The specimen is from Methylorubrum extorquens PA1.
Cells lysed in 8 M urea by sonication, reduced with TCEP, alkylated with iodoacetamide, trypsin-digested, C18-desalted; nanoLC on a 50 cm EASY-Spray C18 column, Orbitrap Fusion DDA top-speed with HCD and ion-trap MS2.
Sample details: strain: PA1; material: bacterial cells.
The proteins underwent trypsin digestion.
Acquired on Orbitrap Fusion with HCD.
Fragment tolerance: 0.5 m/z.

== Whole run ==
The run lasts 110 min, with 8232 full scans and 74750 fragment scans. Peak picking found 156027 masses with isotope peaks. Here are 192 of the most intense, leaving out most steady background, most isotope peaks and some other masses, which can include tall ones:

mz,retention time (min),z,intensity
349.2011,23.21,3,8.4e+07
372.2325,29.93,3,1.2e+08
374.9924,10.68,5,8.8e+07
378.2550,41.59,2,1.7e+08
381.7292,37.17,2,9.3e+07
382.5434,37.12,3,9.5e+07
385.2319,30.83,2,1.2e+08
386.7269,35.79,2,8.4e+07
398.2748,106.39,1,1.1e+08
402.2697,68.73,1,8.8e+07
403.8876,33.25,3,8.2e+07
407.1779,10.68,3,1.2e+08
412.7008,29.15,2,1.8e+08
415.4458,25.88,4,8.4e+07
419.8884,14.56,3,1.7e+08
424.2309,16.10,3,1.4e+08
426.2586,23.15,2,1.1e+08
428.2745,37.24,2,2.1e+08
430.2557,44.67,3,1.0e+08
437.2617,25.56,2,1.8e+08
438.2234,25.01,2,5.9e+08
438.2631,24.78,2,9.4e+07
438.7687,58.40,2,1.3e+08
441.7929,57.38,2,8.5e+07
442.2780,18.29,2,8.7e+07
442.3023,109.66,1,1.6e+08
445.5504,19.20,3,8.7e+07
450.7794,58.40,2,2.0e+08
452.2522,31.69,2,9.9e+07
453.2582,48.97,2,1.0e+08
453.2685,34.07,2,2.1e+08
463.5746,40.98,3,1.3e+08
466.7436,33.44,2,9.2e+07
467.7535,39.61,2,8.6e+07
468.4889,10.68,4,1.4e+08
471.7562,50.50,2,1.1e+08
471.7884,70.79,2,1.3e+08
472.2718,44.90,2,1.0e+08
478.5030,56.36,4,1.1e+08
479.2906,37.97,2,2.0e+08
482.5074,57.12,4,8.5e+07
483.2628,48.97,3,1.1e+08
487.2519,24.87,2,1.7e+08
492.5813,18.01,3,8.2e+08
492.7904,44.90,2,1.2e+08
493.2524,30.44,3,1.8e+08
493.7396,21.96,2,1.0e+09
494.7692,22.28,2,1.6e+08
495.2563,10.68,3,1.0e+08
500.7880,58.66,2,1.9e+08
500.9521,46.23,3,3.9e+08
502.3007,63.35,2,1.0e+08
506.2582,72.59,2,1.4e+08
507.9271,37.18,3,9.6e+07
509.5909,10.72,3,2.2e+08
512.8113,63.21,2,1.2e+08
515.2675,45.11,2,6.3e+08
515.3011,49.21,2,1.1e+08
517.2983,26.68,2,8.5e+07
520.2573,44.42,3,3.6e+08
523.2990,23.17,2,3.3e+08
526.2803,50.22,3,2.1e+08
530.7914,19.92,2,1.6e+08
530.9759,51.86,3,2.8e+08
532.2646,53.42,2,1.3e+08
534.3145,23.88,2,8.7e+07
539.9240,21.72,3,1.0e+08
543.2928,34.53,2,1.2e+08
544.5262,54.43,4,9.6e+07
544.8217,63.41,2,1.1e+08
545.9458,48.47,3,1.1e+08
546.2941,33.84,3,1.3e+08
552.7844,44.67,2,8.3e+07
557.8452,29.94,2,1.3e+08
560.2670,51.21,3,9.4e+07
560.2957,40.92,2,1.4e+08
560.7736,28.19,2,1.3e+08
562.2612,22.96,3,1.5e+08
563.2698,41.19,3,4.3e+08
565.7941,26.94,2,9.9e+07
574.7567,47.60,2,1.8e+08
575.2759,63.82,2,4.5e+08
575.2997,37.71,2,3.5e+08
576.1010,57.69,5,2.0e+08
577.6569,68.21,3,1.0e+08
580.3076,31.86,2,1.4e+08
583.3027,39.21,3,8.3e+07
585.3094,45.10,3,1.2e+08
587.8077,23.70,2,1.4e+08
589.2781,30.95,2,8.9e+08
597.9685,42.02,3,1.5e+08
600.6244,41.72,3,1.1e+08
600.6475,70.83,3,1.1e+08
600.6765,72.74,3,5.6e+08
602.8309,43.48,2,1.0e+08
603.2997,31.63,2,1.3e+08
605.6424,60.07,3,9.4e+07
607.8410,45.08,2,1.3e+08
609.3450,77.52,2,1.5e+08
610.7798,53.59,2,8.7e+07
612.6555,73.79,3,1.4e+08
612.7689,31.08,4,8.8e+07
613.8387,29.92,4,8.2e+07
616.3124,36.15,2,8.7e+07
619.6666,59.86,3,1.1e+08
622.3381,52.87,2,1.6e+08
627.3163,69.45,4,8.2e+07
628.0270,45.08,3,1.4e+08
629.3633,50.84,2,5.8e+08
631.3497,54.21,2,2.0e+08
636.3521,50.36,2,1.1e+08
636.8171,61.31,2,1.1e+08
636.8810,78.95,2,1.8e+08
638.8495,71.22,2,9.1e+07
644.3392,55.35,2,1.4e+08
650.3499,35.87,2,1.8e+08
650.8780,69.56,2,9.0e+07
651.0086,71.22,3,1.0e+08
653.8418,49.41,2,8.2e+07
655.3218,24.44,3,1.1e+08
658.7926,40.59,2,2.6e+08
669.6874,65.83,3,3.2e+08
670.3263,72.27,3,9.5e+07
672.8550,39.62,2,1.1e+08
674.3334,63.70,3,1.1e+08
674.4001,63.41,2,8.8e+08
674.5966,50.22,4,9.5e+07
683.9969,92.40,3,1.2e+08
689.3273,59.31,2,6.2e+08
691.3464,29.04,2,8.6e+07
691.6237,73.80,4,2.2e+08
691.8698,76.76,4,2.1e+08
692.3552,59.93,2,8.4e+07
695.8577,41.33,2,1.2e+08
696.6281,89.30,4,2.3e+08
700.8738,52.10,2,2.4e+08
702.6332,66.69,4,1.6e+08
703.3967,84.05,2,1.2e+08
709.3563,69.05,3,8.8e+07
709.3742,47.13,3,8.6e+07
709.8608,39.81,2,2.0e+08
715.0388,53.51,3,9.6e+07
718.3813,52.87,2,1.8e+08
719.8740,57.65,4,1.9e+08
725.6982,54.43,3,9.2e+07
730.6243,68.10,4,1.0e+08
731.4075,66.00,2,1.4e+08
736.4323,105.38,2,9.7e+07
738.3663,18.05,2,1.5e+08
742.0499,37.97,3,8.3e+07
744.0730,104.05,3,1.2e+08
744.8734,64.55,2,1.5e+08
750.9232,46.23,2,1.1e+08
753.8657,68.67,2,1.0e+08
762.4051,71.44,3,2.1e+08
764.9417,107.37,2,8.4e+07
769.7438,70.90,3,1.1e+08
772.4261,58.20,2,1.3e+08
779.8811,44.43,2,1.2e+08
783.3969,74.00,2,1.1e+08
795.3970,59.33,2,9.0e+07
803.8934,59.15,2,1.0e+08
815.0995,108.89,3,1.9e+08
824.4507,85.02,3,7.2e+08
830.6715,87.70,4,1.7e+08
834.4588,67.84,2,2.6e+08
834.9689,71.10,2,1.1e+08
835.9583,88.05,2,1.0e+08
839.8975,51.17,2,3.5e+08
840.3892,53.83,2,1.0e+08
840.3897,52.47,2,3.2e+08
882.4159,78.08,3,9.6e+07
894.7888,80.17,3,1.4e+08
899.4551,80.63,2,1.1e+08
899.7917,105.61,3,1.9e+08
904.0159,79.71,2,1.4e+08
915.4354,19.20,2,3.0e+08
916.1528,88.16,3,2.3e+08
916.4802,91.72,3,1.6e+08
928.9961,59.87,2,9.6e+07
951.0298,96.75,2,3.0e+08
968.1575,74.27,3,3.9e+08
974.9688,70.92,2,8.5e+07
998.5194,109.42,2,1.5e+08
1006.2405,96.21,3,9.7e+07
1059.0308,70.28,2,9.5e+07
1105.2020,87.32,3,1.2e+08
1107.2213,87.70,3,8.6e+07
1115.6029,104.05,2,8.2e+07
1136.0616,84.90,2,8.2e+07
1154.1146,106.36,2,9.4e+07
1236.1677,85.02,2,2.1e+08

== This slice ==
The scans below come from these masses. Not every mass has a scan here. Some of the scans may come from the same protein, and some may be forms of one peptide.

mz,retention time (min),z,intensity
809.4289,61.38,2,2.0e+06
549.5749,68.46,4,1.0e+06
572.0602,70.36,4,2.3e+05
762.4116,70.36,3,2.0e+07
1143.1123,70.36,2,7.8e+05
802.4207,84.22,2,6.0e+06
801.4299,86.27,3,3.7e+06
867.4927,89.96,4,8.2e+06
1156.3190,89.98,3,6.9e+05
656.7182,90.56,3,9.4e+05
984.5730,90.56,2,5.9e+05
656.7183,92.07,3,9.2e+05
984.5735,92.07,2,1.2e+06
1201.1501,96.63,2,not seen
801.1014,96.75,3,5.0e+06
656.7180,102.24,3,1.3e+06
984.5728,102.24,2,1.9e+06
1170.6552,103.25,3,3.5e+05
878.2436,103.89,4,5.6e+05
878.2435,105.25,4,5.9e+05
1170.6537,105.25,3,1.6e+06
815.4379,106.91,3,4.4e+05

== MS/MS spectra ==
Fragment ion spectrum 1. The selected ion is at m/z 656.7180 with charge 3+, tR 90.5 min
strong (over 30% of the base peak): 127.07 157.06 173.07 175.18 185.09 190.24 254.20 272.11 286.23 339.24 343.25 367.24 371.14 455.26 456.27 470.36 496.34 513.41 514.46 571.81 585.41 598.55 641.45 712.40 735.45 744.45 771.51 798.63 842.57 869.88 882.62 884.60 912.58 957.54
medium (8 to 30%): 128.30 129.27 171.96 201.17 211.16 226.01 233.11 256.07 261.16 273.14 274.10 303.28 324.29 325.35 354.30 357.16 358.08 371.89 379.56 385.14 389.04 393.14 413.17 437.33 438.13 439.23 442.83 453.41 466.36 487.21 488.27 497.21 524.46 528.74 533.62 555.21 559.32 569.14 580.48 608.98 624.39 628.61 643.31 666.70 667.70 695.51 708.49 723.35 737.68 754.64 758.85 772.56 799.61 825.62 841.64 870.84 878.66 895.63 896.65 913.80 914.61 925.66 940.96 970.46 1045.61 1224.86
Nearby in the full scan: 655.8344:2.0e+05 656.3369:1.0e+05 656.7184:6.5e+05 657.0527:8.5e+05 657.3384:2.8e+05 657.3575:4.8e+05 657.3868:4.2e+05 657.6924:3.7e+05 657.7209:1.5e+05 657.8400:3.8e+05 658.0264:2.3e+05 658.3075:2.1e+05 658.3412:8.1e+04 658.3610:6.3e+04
Fragment ions: y4 at 470.36, y5 +K(carb) at 641.45, y6 +I at 754.64, y7 +S at 841.64, y8 +A at 912.58, b2 +LA at 185.09, b3 +S at 272.11, b9 at 842.57, b10 +D at 957.54, b16++ at 798.63, y5-NH3 at 624.39, b4-H2O at 367.24, b8-H2O at 723.35, a2 at 157.06, b11++ or y15+++ at 528.74
First choice: LASIALDGTDVASIK(carb)PLLK
Conf.: toss-up
Alternatives: LASIALDGTDVASIKPLLK(carb) (long shot)
Same sequence; the site is what is uncertain.

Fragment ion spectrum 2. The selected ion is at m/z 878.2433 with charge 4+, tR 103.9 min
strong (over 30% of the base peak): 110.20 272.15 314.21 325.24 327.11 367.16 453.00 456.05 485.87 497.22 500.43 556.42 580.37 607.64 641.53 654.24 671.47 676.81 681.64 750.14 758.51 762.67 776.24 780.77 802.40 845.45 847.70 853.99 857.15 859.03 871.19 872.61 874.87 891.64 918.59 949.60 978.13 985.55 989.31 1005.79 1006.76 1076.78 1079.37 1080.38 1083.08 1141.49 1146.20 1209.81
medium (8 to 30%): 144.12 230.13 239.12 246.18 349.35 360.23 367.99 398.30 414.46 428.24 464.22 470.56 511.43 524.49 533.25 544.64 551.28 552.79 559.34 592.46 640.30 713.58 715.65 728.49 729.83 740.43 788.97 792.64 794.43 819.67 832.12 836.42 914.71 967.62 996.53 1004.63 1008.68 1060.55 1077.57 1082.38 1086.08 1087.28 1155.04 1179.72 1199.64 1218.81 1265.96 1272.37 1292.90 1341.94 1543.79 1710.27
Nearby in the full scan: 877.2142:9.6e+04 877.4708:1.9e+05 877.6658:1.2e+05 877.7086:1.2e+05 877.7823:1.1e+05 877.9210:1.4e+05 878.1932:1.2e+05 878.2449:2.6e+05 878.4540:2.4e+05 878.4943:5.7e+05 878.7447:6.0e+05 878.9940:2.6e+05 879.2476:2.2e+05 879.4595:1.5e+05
Fragment ions: y4 at 360.23, y5++ +V at 230.13, y6 +P at 556.42, y7 +D at 671.47, y8 +S at 758.51, y9 +S at 845.45, y10 +Y at 1008.68, y11 +A at 1079.37, y20++ at 1006.76, y21+++ +K(carb) at 728.49, b3 +LAS at 272.15, b15++ at 750.14, y8-H2O at 740.43, y16-NH3 at 1543.79, y24-H2O++ at 1218.81, b6-H2O at 551.28, a5 at 428.24
First choice: LASIALDGTDVASIK(carb)PLLKGPTLLAYSSDPVAAAK
Conf.: long shot
Alternatives: LASIALDGTDVASIKPLLK(carb)GPTLLAYSSDPVAAAK (long shot)
Same sequence; the site is what is uncertain.

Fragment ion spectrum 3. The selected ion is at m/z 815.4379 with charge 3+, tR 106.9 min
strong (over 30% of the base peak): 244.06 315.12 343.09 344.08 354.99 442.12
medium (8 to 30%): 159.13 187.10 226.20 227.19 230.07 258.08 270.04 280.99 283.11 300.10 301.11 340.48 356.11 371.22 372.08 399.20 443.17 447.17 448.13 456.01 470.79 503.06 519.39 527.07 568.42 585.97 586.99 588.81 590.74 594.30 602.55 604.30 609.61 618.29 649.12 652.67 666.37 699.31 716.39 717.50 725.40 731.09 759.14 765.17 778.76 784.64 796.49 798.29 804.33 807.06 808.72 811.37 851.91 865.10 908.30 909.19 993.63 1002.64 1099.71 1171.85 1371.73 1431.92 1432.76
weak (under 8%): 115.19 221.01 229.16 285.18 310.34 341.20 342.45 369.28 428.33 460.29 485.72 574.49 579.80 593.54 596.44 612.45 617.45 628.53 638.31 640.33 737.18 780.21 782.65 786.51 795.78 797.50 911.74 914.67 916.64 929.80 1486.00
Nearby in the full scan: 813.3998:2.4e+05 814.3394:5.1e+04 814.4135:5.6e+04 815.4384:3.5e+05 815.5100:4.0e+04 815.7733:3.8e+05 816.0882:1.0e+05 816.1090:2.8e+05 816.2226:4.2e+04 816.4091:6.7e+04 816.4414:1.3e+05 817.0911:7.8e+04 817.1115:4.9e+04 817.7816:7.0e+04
Fragment ions: y2 +YK at 310.34, y3 +H at 447.17, y5 +VA at 617.45, y10 at 1099.71, y11++ +A at 585.97, y13 +FN at 1431.92, y16++ +NGV at 851.91, y17++ +L at 908.30, b1 +(carb)-A at 115.19, b2 +D at 230.07, b3 +L at 343.09, b4 +V at 442.12, b17++ at 865.10, y6-NH3 at 699.31, b7-H2O at 725.40, a3 at 315.12, y6 or y13++ at 716.39, b4 isotope at 443.17
First choice: (carb)-ADLVSTLNGVFNANAVVVVAHYK
Conf.: very likely
Alternatives: none found

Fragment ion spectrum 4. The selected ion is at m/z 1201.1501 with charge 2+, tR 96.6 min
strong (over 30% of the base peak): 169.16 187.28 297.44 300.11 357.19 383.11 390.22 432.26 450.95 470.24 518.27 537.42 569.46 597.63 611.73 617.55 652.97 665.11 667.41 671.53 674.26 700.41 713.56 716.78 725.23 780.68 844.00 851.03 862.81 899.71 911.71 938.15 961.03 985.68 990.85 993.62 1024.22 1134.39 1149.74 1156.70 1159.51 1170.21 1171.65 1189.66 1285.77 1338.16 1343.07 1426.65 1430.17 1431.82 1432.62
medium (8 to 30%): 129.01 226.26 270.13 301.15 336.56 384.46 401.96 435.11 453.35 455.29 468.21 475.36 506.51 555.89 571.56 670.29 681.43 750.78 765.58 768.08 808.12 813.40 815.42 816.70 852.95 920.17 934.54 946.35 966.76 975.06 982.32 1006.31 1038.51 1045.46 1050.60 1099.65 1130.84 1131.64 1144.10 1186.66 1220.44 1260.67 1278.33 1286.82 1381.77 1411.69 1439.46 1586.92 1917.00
Against scan 3, this peptide measures about 43.01 Da lighter. Shared peaks include that scan's y5, y10 and y13. Moved by the same mass: scan 3's b2 to 187.28, b3 to 300.11.
Fragment ions: y4 at 518.27, y5 +V at 617.55, y7 +VV at 815.42, y9 +AV at 985.68, y10 +N at 1099.65, y13 +FNA at 1431.82, b2 +AD at 187.28, b3 +L at 300.11, b7 at 700.41, b16 at 1586.92, b2-H2O at 169.16, b5-H2O at 468.21, y13++ or y6 at 716.78
First choice: ADLVSTLNGVFNANAVVVVAHYK
Conf.: near certain
Alternatives: none found

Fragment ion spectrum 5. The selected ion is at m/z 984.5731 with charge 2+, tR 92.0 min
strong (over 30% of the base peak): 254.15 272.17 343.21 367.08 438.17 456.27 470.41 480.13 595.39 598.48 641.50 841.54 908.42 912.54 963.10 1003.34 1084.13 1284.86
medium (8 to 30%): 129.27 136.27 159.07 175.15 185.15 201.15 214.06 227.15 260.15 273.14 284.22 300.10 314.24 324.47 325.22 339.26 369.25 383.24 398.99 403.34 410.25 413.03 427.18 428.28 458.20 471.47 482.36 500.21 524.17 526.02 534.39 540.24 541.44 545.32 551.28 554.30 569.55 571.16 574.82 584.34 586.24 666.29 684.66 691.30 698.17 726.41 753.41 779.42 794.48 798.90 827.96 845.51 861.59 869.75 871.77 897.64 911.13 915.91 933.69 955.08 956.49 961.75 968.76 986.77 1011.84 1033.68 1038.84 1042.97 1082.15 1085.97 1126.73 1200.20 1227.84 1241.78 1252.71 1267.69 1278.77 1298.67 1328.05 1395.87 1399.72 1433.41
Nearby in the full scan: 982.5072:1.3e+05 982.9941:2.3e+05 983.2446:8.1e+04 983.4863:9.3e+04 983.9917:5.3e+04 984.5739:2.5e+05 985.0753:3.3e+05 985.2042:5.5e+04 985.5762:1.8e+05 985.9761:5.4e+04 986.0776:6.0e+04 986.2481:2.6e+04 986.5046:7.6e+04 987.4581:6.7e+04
Fragment ions: y2 +LK at 260.15, y4 +PL at 470.41, y5 +K(carb) at 641.50, y7 +SI at 841.54, y8 +A at 912.54, y10 +DV at 1126.73, y11 +T at 1227.84, y12 +G at 1284.86, y13 +D at 1399.72, b2 +LA at 185.15, b3 +S at 272.17, b5 +IA at 456.27, y12-NH3 at 1267.69, b3-H2O at 254.15, b6-H2O at 551.28, a6 at 541.44, y4 isotope at 471.47
First choice: LASIALDGTDVASIK(carb)PLLK
Conf.: very likely
Alternatives: none found

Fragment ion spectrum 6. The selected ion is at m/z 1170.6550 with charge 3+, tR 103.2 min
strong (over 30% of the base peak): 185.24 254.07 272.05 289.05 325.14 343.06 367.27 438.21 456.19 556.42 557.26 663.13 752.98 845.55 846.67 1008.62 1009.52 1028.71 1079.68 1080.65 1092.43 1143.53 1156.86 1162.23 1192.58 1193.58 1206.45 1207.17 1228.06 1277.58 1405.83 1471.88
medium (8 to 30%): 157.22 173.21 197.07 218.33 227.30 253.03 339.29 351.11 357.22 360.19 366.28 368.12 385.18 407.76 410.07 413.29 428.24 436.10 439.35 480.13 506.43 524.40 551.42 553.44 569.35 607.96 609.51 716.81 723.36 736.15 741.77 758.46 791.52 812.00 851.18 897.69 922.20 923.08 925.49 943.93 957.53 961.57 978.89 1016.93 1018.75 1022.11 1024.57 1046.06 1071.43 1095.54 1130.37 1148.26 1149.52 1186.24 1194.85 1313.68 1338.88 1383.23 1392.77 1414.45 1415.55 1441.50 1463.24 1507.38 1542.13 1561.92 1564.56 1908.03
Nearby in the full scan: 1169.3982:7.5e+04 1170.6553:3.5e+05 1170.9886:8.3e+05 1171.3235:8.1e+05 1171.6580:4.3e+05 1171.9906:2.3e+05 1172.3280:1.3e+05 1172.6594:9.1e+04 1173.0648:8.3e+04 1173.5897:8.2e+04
Fragment ions: y2 +AK at 218.33, y4 +AA at 360.19, y6 +PV at 556.42, y8 +SD at 758.46, y9 +S at 845.55, y10 +Y at 1008.62, y11 +A at 1079.68, y21++ at 1092.43, y24++ +ASI at 1228.06, y25++ +V at 1277.58, b2 +LA at 185.24, b4 +SI at 385.18, b6 +AL at 569.35, b10 at 957.53, b22+++ at 736.15, b4-H2O at 367.27, b6-H2O at 551.42, a2 at 157.22, y12 or y23++ at 1192.58, b4-H2O isotope at 368.12, y10 isotope at 1009.52, y11 isotope at 1080.65
First choice: LASIALDGTDVASIKPLLK(carb)GPTLLAYSSDPVAAAK
Conf.: likely
Alternatives: LASIALDGTDVASIK(carb)PLLKGPTLLAYSSDPVAAAK (long shot)
Same sequence; the site is what is uncertain.

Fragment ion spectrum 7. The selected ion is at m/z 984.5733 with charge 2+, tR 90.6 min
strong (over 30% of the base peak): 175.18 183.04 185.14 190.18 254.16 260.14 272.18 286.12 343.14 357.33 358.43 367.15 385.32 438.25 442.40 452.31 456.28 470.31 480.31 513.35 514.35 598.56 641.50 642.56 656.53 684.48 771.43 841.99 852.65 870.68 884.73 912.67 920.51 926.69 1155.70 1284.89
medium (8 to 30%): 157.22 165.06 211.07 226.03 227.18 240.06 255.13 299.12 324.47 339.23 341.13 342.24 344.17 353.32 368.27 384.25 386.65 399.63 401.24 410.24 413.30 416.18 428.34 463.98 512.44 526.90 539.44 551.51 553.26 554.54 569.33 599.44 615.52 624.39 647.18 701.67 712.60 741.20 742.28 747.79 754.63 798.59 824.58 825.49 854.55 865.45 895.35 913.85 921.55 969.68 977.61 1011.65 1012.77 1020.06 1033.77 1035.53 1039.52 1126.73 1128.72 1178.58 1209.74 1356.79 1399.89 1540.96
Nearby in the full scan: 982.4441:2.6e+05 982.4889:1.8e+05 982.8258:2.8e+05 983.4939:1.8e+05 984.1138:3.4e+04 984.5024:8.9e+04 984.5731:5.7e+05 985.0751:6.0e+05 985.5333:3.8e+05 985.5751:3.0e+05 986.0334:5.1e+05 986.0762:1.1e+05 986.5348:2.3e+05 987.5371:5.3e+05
The same precursor as scan 5. The peaks in common include that scan's b5, y2, y4, y5, y8, y10, y12 and y13.
Fragment ions: y2 +LK at 260.14, y4 +PL at 470.31, y5 +K(carb) at 641.50, y6 +I at 754.63, y8 +AS at 912.67, y9 +V at 1011.65, y10 +D at 1126.73, y12 +GT at 1284.89, y13 +D at 1399.89, b2 +LA at 185.14, b3 +S at 272.18, b4 +I at 385.32, b5 +A at 456.28, b6 +L at 569.33, b7 +D at 684.48, y4-H2O at 452.31, y5-NH3 at 624.39, y11-H2O at 1209.74, b3-H2O at 254.16, b4-H2O at 367.15, b5-H2O at 438.25, b6-H2O at 551.51, a2 at 157.22, a5 at 428.34, y7-NH3 or b9-H2O at 824.58, b4-H2O isotope at 368.27, y5 isotope at 642.56, y8 isotope at 913.85
First choice: LASIALDGTDVASIK(carb)PLLK
Conf.: very likely
Alternatives: none found

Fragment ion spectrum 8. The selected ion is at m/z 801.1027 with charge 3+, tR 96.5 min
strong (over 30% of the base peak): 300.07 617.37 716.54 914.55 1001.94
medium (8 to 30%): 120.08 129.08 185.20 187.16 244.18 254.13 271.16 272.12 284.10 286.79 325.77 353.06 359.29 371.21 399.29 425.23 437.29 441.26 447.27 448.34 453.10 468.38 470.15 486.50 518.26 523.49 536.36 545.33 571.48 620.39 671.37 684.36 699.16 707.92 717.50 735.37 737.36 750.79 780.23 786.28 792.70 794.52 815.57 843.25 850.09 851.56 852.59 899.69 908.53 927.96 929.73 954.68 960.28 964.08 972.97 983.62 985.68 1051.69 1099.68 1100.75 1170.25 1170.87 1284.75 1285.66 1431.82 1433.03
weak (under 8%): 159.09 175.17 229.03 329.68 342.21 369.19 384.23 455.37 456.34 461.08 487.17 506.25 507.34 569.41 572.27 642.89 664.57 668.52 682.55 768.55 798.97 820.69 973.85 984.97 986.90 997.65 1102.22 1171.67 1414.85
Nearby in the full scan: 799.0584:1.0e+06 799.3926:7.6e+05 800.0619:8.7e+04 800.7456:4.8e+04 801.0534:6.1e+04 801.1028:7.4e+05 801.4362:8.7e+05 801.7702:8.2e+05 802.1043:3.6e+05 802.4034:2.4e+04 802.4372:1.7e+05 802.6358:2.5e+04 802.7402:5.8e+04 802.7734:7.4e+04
Same neutral mass as scan 4, at another charge and at about the same time. The peaks in common include scan 4's b2, b3, y4, y5, y7, y9, y10 and y13.
Fragment ions: y3 +HYK at 447.27, y4 +A at 518.26, y5 +V at 617.37, y7 +VV at 815.57, y8 +V at 914.55, y9 +A at 985.68, y10 +N at 1099.68, y12 +NA at 1284.75, y13 +F at 1431.82, y16++ +NGV at 851.56, y19++ +STL at 1001.94, y19+++ at 668.52, y20++ +V at 1051.69, b2 +AD at 187.16, b3 +L at 300.07, b4 +V at 399.29, y13-NH3 at 1414.85, b5-H2O at 468.38, b6-H2O at 569.41, b7-H2O at 682.55, b15-H2O++ at 735.37, a2 at 159.09, y6 or y13++ at 716.54, immonium F at 120.08, y10 isotope at 1100.75, y12 isotope at 1285.66
First choice: ADLVSTLNGVFNANAVVVVAHYK
Conf.: near certain
Alternatives: none found

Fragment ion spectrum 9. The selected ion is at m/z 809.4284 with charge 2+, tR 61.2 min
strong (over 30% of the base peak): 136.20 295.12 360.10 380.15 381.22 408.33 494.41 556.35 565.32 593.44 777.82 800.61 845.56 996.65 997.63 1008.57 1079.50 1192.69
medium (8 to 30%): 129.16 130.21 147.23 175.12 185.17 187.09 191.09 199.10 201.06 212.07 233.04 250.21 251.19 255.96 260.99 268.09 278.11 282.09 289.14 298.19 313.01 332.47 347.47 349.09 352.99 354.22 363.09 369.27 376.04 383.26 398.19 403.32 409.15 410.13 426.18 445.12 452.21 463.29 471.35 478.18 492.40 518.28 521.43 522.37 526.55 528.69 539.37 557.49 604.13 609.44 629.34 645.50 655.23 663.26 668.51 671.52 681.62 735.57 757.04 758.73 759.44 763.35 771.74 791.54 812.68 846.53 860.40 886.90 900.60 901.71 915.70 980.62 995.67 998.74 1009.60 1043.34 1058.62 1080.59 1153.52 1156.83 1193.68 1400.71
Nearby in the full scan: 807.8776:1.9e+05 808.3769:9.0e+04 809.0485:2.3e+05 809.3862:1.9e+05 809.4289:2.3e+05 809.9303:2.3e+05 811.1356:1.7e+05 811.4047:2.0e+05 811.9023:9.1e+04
Fragment ions: y1 +K at 147.23, y3 +AA at 289.14, y4 +A at 360.10, y6 +PV at 556.35, y7 +D at 671.52, y8++ +S at 380.15, y9 +S at 845.56, y10 +Y at 1008.57, y11 +A at 1079.50, y12 +L at 1192.69, b2 +(cam)-GP at 212.07, b3 +T at 313.01, b4 +L at 426.18, b5 +L at 539.37, b8 +AYS at 860.40, b14 at 1400.71, y1-H2O at 129.16, b3-H2O at 295.12, b4-H2O at 408.33, b5-H2O at 521.43, a4 at 398.19, prec-H2O++ at 800.61, immonium Y at 136.20, b4-H2O isotope at 409.15, y6 isotope at 557.49, y9 isotope at 846.53, y10 isotope at 1009.60, y11 isotope at 1080.59, y12 isotope at 1193.68
First choice: (cam)-GPTLLAYSSDPVAAAK
Conf.: toss-up
Alternatives: none found

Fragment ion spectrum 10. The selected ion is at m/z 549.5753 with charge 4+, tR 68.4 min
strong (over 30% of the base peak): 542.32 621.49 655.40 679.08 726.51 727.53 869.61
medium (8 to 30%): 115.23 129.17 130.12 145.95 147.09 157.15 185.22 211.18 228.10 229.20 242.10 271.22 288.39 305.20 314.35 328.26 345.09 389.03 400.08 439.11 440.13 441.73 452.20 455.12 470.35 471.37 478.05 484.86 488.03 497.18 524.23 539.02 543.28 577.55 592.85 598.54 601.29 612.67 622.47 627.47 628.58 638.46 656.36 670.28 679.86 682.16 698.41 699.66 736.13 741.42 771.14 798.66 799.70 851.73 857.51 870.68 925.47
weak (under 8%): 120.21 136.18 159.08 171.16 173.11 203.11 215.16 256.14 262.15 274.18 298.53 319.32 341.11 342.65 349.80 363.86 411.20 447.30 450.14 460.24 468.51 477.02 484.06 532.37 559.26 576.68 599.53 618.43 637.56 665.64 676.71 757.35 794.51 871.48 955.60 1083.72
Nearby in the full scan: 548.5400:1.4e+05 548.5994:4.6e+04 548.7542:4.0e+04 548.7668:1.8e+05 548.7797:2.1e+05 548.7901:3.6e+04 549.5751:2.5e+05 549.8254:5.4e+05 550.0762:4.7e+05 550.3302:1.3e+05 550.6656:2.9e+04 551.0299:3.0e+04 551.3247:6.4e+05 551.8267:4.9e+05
Fragment ions: y1 +K at 147.09, y4 +PLL at 470.35, y5 +K at 598.54, y7 +SI at 798.66, y8 +A at 869.61, y10 +DV at 1083.72, y11++ +T at 592.85, y12++ +G at 621.49, y13++ +D at 679.08, y15++ +AL at 771.14, b2 +NR at 271.22, b2++ at 136.18, b6 at 655.40, b6++ at 328.26, b7 +A at 726.51, b7++ at 363.86, b9++ +LD at 478.05, y1-H2O at 129.17, y1-NH3 at 130.12, a7 at 698.41, y9++ or y14-H2O+++ at 484.86, b5 or y10++ at 542.32, b6 isotope at 656.36, b7 isotope at 727.53, y8 isotope at 870.68
First choice: NRLASIALDGTDVASIKPLLK
Conf.: near certain
Alternatives: none found

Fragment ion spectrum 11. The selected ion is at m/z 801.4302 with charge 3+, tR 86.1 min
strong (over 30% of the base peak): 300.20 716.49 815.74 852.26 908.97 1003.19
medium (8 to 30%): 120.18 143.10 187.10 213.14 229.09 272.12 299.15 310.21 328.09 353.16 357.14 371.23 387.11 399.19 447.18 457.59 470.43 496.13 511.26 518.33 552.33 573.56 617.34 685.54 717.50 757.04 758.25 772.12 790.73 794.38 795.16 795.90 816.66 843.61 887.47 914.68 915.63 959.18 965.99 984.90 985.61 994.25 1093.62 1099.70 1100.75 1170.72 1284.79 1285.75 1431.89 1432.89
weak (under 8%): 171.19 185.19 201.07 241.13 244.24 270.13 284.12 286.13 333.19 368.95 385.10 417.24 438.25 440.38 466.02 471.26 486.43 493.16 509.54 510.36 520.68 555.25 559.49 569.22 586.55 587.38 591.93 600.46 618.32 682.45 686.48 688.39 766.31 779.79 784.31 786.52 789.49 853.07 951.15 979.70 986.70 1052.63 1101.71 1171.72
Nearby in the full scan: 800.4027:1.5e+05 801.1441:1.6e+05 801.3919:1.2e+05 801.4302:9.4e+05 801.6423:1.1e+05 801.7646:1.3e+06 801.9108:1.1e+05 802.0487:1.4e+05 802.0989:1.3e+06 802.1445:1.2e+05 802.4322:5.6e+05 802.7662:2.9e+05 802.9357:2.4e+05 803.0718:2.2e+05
Fragment ions: y2 +YK at 310.21, y3 +H at 447.18, y4 +A at 518.33, y5 +V at 617.34, y6 +V at 716.49, y7 +V at 815.74, y8 +V at 914.68, y9 +A at 985.61, y10 +N(deam) at 1100.75, y11++ +A at 586.55, y13 +FN at 1432.89, y15++ +GV at 795.16, y16++ +N at 852.26, y17++ +L at 908.97, y18++ +T at 959.18, b2 +AD at 187.10, b3 +L at 300.20, b4 +V at 399.19, b5 +S at 486.43, b6 +T at 587.38, b16++ at 794.38, b7-H2O at 682.45, a3 at 272.12, a4 at 371.23, y21-H2O++ or b11-H2O at 1099.70, immonium F at 120.18, y5 isotope at 618.32, y8 isotope at 915.63, y9 isotope at 986.70, y10 isotope at 1101.71
First choice: ADLVSTLNGVFNAN(deam)AVVVVAHYK
Conf.: toss-up
Alternatives: ADLVSTLN(deam)GVFNANAVVVVAHYK (long shot); ADLVSTLNGVFN(deam)ANAVVVVAHYK (long shot)
Same sequence; the site is what is uncertain.

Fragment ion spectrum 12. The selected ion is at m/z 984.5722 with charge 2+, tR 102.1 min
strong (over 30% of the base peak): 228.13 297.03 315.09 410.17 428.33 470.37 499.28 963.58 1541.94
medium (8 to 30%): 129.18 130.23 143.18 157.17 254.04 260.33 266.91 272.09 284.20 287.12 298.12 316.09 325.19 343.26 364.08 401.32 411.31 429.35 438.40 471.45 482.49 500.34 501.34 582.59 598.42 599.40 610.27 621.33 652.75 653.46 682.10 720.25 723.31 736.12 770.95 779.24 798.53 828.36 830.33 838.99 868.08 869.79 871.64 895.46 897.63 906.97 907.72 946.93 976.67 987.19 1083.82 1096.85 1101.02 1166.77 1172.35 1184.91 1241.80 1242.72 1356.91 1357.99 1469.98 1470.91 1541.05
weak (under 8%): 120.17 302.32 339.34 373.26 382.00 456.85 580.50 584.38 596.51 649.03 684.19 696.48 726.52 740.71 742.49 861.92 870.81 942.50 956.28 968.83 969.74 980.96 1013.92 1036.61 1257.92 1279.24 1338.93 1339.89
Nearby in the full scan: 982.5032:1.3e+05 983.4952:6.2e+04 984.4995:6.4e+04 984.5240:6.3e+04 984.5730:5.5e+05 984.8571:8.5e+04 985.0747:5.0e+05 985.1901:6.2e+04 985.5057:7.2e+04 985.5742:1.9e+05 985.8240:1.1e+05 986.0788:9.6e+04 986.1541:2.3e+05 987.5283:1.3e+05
Relative to scan 10, the neutral mass is about 227.14 Da lighter. Shared peaks include that scan's y4, y5, y7, y10, y12++ and y15++. Moved by the same mass: scan 10's b6 to 428.33 (b4 here), b7 to 499.28 (b5 here).
Fragment ions: y2 +LK at 260.33, y3 +L at 373.26, y4 +P at 470.37, y5 +K at 598.42, y7 +SI at 798.53, y9 +VA at 968.83, y10 +D at 1083.82, y11 +T at 1184.91, y12 +G at 1241.80, y12++ at 621.33, y13 +D at 1356.91, y14 +L at 1469.98, y15 +A at 1541.05, y15++ at 770.95, b1 +(carb)-L at 157.17, b2 +A at 228.13, b3 +S at 315.09, b4 +I at 428.33, b5 +A at 499.28, y5-H2O at 580.50, y11-H2O at 1166.77, y13-H2O at 1338.93, y14-H2O++ at 726.52, b4-H2O at 410.17, a3 at 287.12, a6 at 584.38, a1 or y1-H2O at 129.18, b4-H2O isotope at 411.31, b4 isotope at 429.35, y4 isotope at 471.45, b5 isotope at 500.34, y5 isotope at 599.40, y13-H2O isotope at 1339.89
First choice: (carb)-LASIALDGTDVASIKPLLK
Conf.: very likely
Alternatives: none found

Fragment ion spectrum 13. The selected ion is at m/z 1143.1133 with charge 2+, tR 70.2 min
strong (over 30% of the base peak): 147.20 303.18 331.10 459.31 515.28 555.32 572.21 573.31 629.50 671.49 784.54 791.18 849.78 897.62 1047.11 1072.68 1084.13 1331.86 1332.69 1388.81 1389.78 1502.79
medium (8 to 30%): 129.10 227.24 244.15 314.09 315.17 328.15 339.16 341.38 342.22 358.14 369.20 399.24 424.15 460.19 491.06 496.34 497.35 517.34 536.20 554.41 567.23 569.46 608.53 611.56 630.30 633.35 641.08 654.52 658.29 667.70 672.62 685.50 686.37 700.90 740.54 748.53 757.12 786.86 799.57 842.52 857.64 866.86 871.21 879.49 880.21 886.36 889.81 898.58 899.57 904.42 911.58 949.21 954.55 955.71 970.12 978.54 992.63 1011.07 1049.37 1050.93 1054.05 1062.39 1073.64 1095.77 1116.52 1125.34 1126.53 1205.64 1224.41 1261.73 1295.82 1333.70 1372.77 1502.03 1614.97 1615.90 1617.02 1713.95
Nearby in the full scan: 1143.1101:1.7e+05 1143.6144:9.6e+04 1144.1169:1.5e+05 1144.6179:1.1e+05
Fragment ions: y1 +K at 147.20, y5 at 515.28, y6 +N at 629.50, y11 at 1072.68, y14 +GAM at 1331.86, y15 +G at 1388.81, y17 +IL at 1614.97, y18 +V at 1713.95, y18++ at 857.64, b3 +TND at 331.10, b4 +K at 459.31, b5 +L at 572.21, b6 +V at 671.49, b7 +I at 784.54, b8 +L at 897.62, b9 +G at 954.55, y1-H2O at 129.10, b3-NH3 at 314.09, b5-H2O at 554.41, b5-NH3 at 555.32, b6-NH3 at 654.52, a3 at 303.18, y6 isotope at 630.30, b6 isotope at 672.62, b8 isotope at 898.58, y11 isotope at 1073.64
First choice: TNDKLVILGGAMGTTALNPDGVK
Conf.: near certain
Alternatives: none found

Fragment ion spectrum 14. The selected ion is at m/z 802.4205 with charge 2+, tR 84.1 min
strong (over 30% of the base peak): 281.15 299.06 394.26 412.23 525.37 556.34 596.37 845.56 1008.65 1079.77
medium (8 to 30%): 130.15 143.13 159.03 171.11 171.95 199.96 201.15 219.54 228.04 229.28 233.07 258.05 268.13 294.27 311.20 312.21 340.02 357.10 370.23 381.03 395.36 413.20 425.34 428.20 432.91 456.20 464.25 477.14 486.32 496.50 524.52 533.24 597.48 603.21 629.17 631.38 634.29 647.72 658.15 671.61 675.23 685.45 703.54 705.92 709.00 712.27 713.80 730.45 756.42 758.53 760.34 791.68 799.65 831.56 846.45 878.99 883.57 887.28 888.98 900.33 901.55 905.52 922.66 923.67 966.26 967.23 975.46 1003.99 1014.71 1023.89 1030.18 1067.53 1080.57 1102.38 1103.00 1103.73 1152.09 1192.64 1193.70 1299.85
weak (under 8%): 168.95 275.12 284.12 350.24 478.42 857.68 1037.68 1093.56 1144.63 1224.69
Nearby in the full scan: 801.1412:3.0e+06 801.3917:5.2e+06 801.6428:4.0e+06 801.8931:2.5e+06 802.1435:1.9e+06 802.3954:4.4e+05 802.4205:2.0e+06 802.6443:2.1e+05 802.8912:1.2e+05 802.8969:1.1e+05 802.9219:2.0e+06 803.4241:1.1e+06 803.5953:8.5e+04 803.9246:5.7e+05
Fragment ions: y6 at 556.34, y8 +SD at 758.53, y9 +S at 845.56, y10 +Y at 1008.65, y11 +A at 1079.77, y12 +L at 1192.64, b3 +(carb)-GPT at 299.06, b4 +L at 412.23, b5 +L at 525.37, b6 +A at 596.37, y1-NH3 at 130.15, b3-H2O at 281.15, b4-H2O at 394.26, b4-H2O isotope at 395.36, b4 isotope at 413.20, b6 isotope at 597.48, y11 isotope at 1080.57
First choice: (carb)-GPTLLAYSSDPVAAAK
Conf.: very likely
Alternatives: none found

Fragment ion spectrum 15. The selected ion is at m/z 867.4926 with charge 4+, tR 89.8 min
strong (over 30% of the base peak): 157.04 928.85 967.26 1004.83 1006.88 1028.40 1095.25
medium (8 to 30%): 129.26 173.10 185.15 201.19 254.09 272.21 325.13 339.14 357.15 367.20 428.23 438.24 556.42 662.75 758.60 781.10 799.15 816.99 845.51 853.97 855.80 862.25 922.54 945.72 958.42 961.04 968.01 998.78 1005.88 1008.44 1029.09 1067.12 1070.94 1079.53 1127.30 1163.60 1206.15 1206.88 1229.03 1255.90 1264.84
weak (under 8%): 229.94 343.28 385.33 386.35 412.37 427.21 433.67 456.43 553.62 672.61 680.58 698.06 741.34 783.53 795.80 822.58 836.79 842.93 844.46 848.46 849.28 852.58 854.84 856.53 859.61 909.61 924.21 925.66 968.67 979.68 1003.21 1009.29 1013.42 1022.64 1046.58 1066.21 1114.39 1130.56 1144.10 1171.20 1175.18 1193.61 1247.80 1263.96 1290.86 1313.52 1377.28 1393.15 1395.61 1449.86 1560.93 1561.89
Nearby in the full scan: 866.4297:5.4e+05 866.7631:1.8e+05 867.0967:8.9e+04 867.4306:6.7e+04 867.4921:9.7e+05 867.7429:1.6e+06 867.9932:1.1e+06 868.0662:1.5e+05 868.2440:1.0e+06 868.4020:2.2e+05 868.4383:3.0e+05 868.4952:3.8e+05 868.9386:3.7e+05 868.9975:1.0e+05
Compared with scan 7, the neutral mass is about 1498.81 Da heavier. Recurring here: that scan's b2, b3, b4 and b5.
Fragment ions: y6 at 556.42, y8 +SD at 758.60, y9 +S at 845.51, y10 +Y at 1008.44, y11 +A at 1079.53, y16 at 1560.93, y19++ +LLK at 958.42, y20++ +P at 1006.88, y21++ +K at 1070.94, y22++ +I at 1127.30, y24++ +AS at 1206.15, y25++ +V at 1255.90, y26++ +D at 1313.52, y28+++ +GT at 928.85, y29++ +D at 1449.86, y29+++ at 967.26, y30+++ +L at 1004.83, y31+++ +A at 1028.40, y33+++ +SI at 1095.25, b2 +LA at 185.15, b3 +S at 272.21, b4 +I at 385.33, b5 +A at 456.43, y2-NH3 at 201.19, y4-NH3 at 343.28, b4-H2O at 367.20, b5-H2O at 438.24, a2 at 157.04, y16++ or y23+++ at 781.10, y10 isotope at 1009.29
First choice: LASIALDGTDVASIKPLLKGPTLLAYSSDPVAAAK
Conf.: near certain
Alternatives: none found

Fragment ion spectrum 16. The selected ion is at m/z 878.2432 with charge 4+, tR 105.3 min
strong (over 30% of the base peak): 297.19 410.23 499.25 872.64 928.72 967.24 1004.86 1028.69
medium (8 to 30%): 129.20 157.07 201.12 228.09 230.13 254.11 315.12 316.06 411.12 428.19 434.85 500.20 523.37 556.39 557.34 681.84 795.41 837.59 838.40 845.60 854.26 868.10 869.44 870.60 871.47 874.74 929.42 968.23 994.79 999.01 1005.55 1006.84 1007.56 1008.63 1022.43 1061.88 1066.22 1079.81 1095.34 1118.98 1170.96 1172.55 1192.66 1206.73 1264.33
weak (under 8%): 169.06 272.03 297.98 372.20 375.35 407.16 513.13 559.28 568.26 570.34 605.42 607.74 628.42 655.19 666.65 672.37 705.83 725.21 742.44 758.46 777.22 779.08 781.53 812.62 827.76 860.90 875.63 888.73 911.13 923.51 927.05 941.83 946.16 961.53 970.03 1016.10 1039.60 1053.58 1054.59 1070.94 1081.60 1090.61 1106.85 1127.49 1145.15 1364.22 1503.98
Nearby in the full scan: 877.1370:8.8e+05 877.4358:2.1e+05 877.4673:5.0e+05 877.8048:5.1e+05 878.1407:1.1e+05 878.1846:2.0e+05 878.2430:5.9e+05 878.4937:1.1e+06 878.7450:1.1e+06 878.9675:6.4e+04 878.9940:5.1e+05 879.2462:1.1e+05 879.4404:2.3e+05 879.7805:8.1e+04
Relative to scan 15, the neutral mass is about 43.00 Da heavier. Shared peaks include scan 15's y6, y8, y10, y20++, y21++, y22++, y28+++ and y31+++. Moved by the same mass: scan 15's b2 to 228.09, b3 to 315.12, b4 to 428.19, b5 to 499.25.
Fragment ions: y5++ at 230.13, y6 +P at 556.39, y8 +SD at 758.46, y10 +YS at 1008.63, y12 +LA at 1192.66, y15 +PTL at 1503.98, y20++ at 1006.84, y21++ +K at 1070.94, y22++ +I at 1127.49, y23++ +S at 1170.96, y25+++ +VA at 837.59, y28+++ +GTD at 928.72, y31+++ +ALD at 1028.69, y32+++ +I at 1066.22, b1 +(carb)-L at 157.07, b2 +A at 228.09, b3 +S at 315.12, b4 +I at 428.19, b5 +A at 499.25, y2-NH3 at 201.12, b3-H2O at 297.19, b4-H2O at 410.23, b11-H2O at 1081.60, a1 or y1-H2O at 129.20, y29+++ or b19-NH3++ at 967.24, y34+++ or y22-NH3++ at 1118.98, b4-H2O isotope at 411.12, b5 isotope at 500.20
First choice: (carb)-LASIALDGTDVASIKPLLKGPTLLAYSSDPVAAAK
Conf.: very likely
Alternatives: none found

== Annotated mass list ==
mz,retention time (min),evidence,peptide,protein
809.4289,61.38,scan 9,(cam)-GPTLLAYSSDPVAAAK (only a guess),"rplJ, if the peptide is right"
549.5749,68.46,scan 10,NRLASIALDGTDVASIKPLLK,rplJ
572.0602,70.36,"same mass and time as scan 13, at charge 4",TNDKLVILGGAMGTTALNPDGVK,rplJ
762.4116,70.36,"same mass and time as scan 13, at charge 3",TNDKLVILGGAMGTTALNPDGVK,rplJ
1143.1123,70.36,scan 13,TNDKLVILGGAMGTTALNPDGVK,rplJ
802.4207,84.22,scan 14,(carb)-GPTLLAYSSDPVAAAK,rplJ
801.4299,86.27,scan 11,ADLVSTLNGVFNAN(deam)AVVVVAHYK (site uncertain),rplJ
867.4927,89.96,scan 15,LASIALDGTDVASIKPLLKGPTLLAYSSDPVAAAK,rplJ
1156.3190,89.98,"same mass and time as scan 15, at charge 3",LASIALDGTDVASIKPLLKGPTLLAYSSDPVAAAK,rplJ
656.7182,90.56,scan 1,LASIALDGTDVASIK(carb)PLLK (site uncertain),rplJ
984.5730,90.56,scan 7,LASIALDGTDVASIK(carb)PLLK,rplJ
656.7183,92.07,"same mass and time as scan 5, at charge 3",LASIALDGTDVASIK(carb)PLLK,rplJ
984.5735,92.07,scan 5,LASIALDGTDVASIK(carb)PLLK,rplJ
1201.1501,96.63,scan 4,ADLVSTLNGVFNANAVVVVAHYK,rplJ
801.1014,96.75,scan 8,ADLVSTLNGVFNANAVVVVAHYK,rplJ
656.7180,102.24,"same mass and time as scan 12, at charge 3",(carb)-LASIALDGTDVASIKPLLK,rplJ
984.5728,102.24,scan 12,(carb)-LASIALDGTDVASIKPLLK,rplJ
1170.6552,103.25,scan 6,LASIALDGTDVASIKPLLK(carb)GPTLLAYSSDPVAAAK (site uncertain),rplJ
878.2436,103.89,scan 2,LASIALDGTDVASIK(carb)PLLKGPTLLAYSSDPVAAAK (only a guess),"rplJ, if the peptide is right"
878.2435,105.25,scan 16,(carb)-LASIALDGTDVASIKPLLKGPTLLAYSSDPVAAAK,rplJ
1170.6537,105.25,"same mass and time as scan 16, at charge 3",(carb)-LASIALDGTDVASIKPLLKGPTLLAYSSDPVAAAK,rplJ
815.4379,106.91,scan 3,(carb)-ADLVSTLNGVFNANAVVVVAHYK,rplJ

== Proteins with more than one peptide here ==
- Scans 1, 3, 4, 5, 6, 7, 8, 10, 11, 12, 13, 14, 15 and 16: 6 peptides of Large ribosomal subunit protein uL10 (rplJ, A9W8N6, Methylorubrum extorquens). These scans cover residues 7-29, 55-91 and 99-121 of its 172 residues. Scans 2 and 9 may belong here too.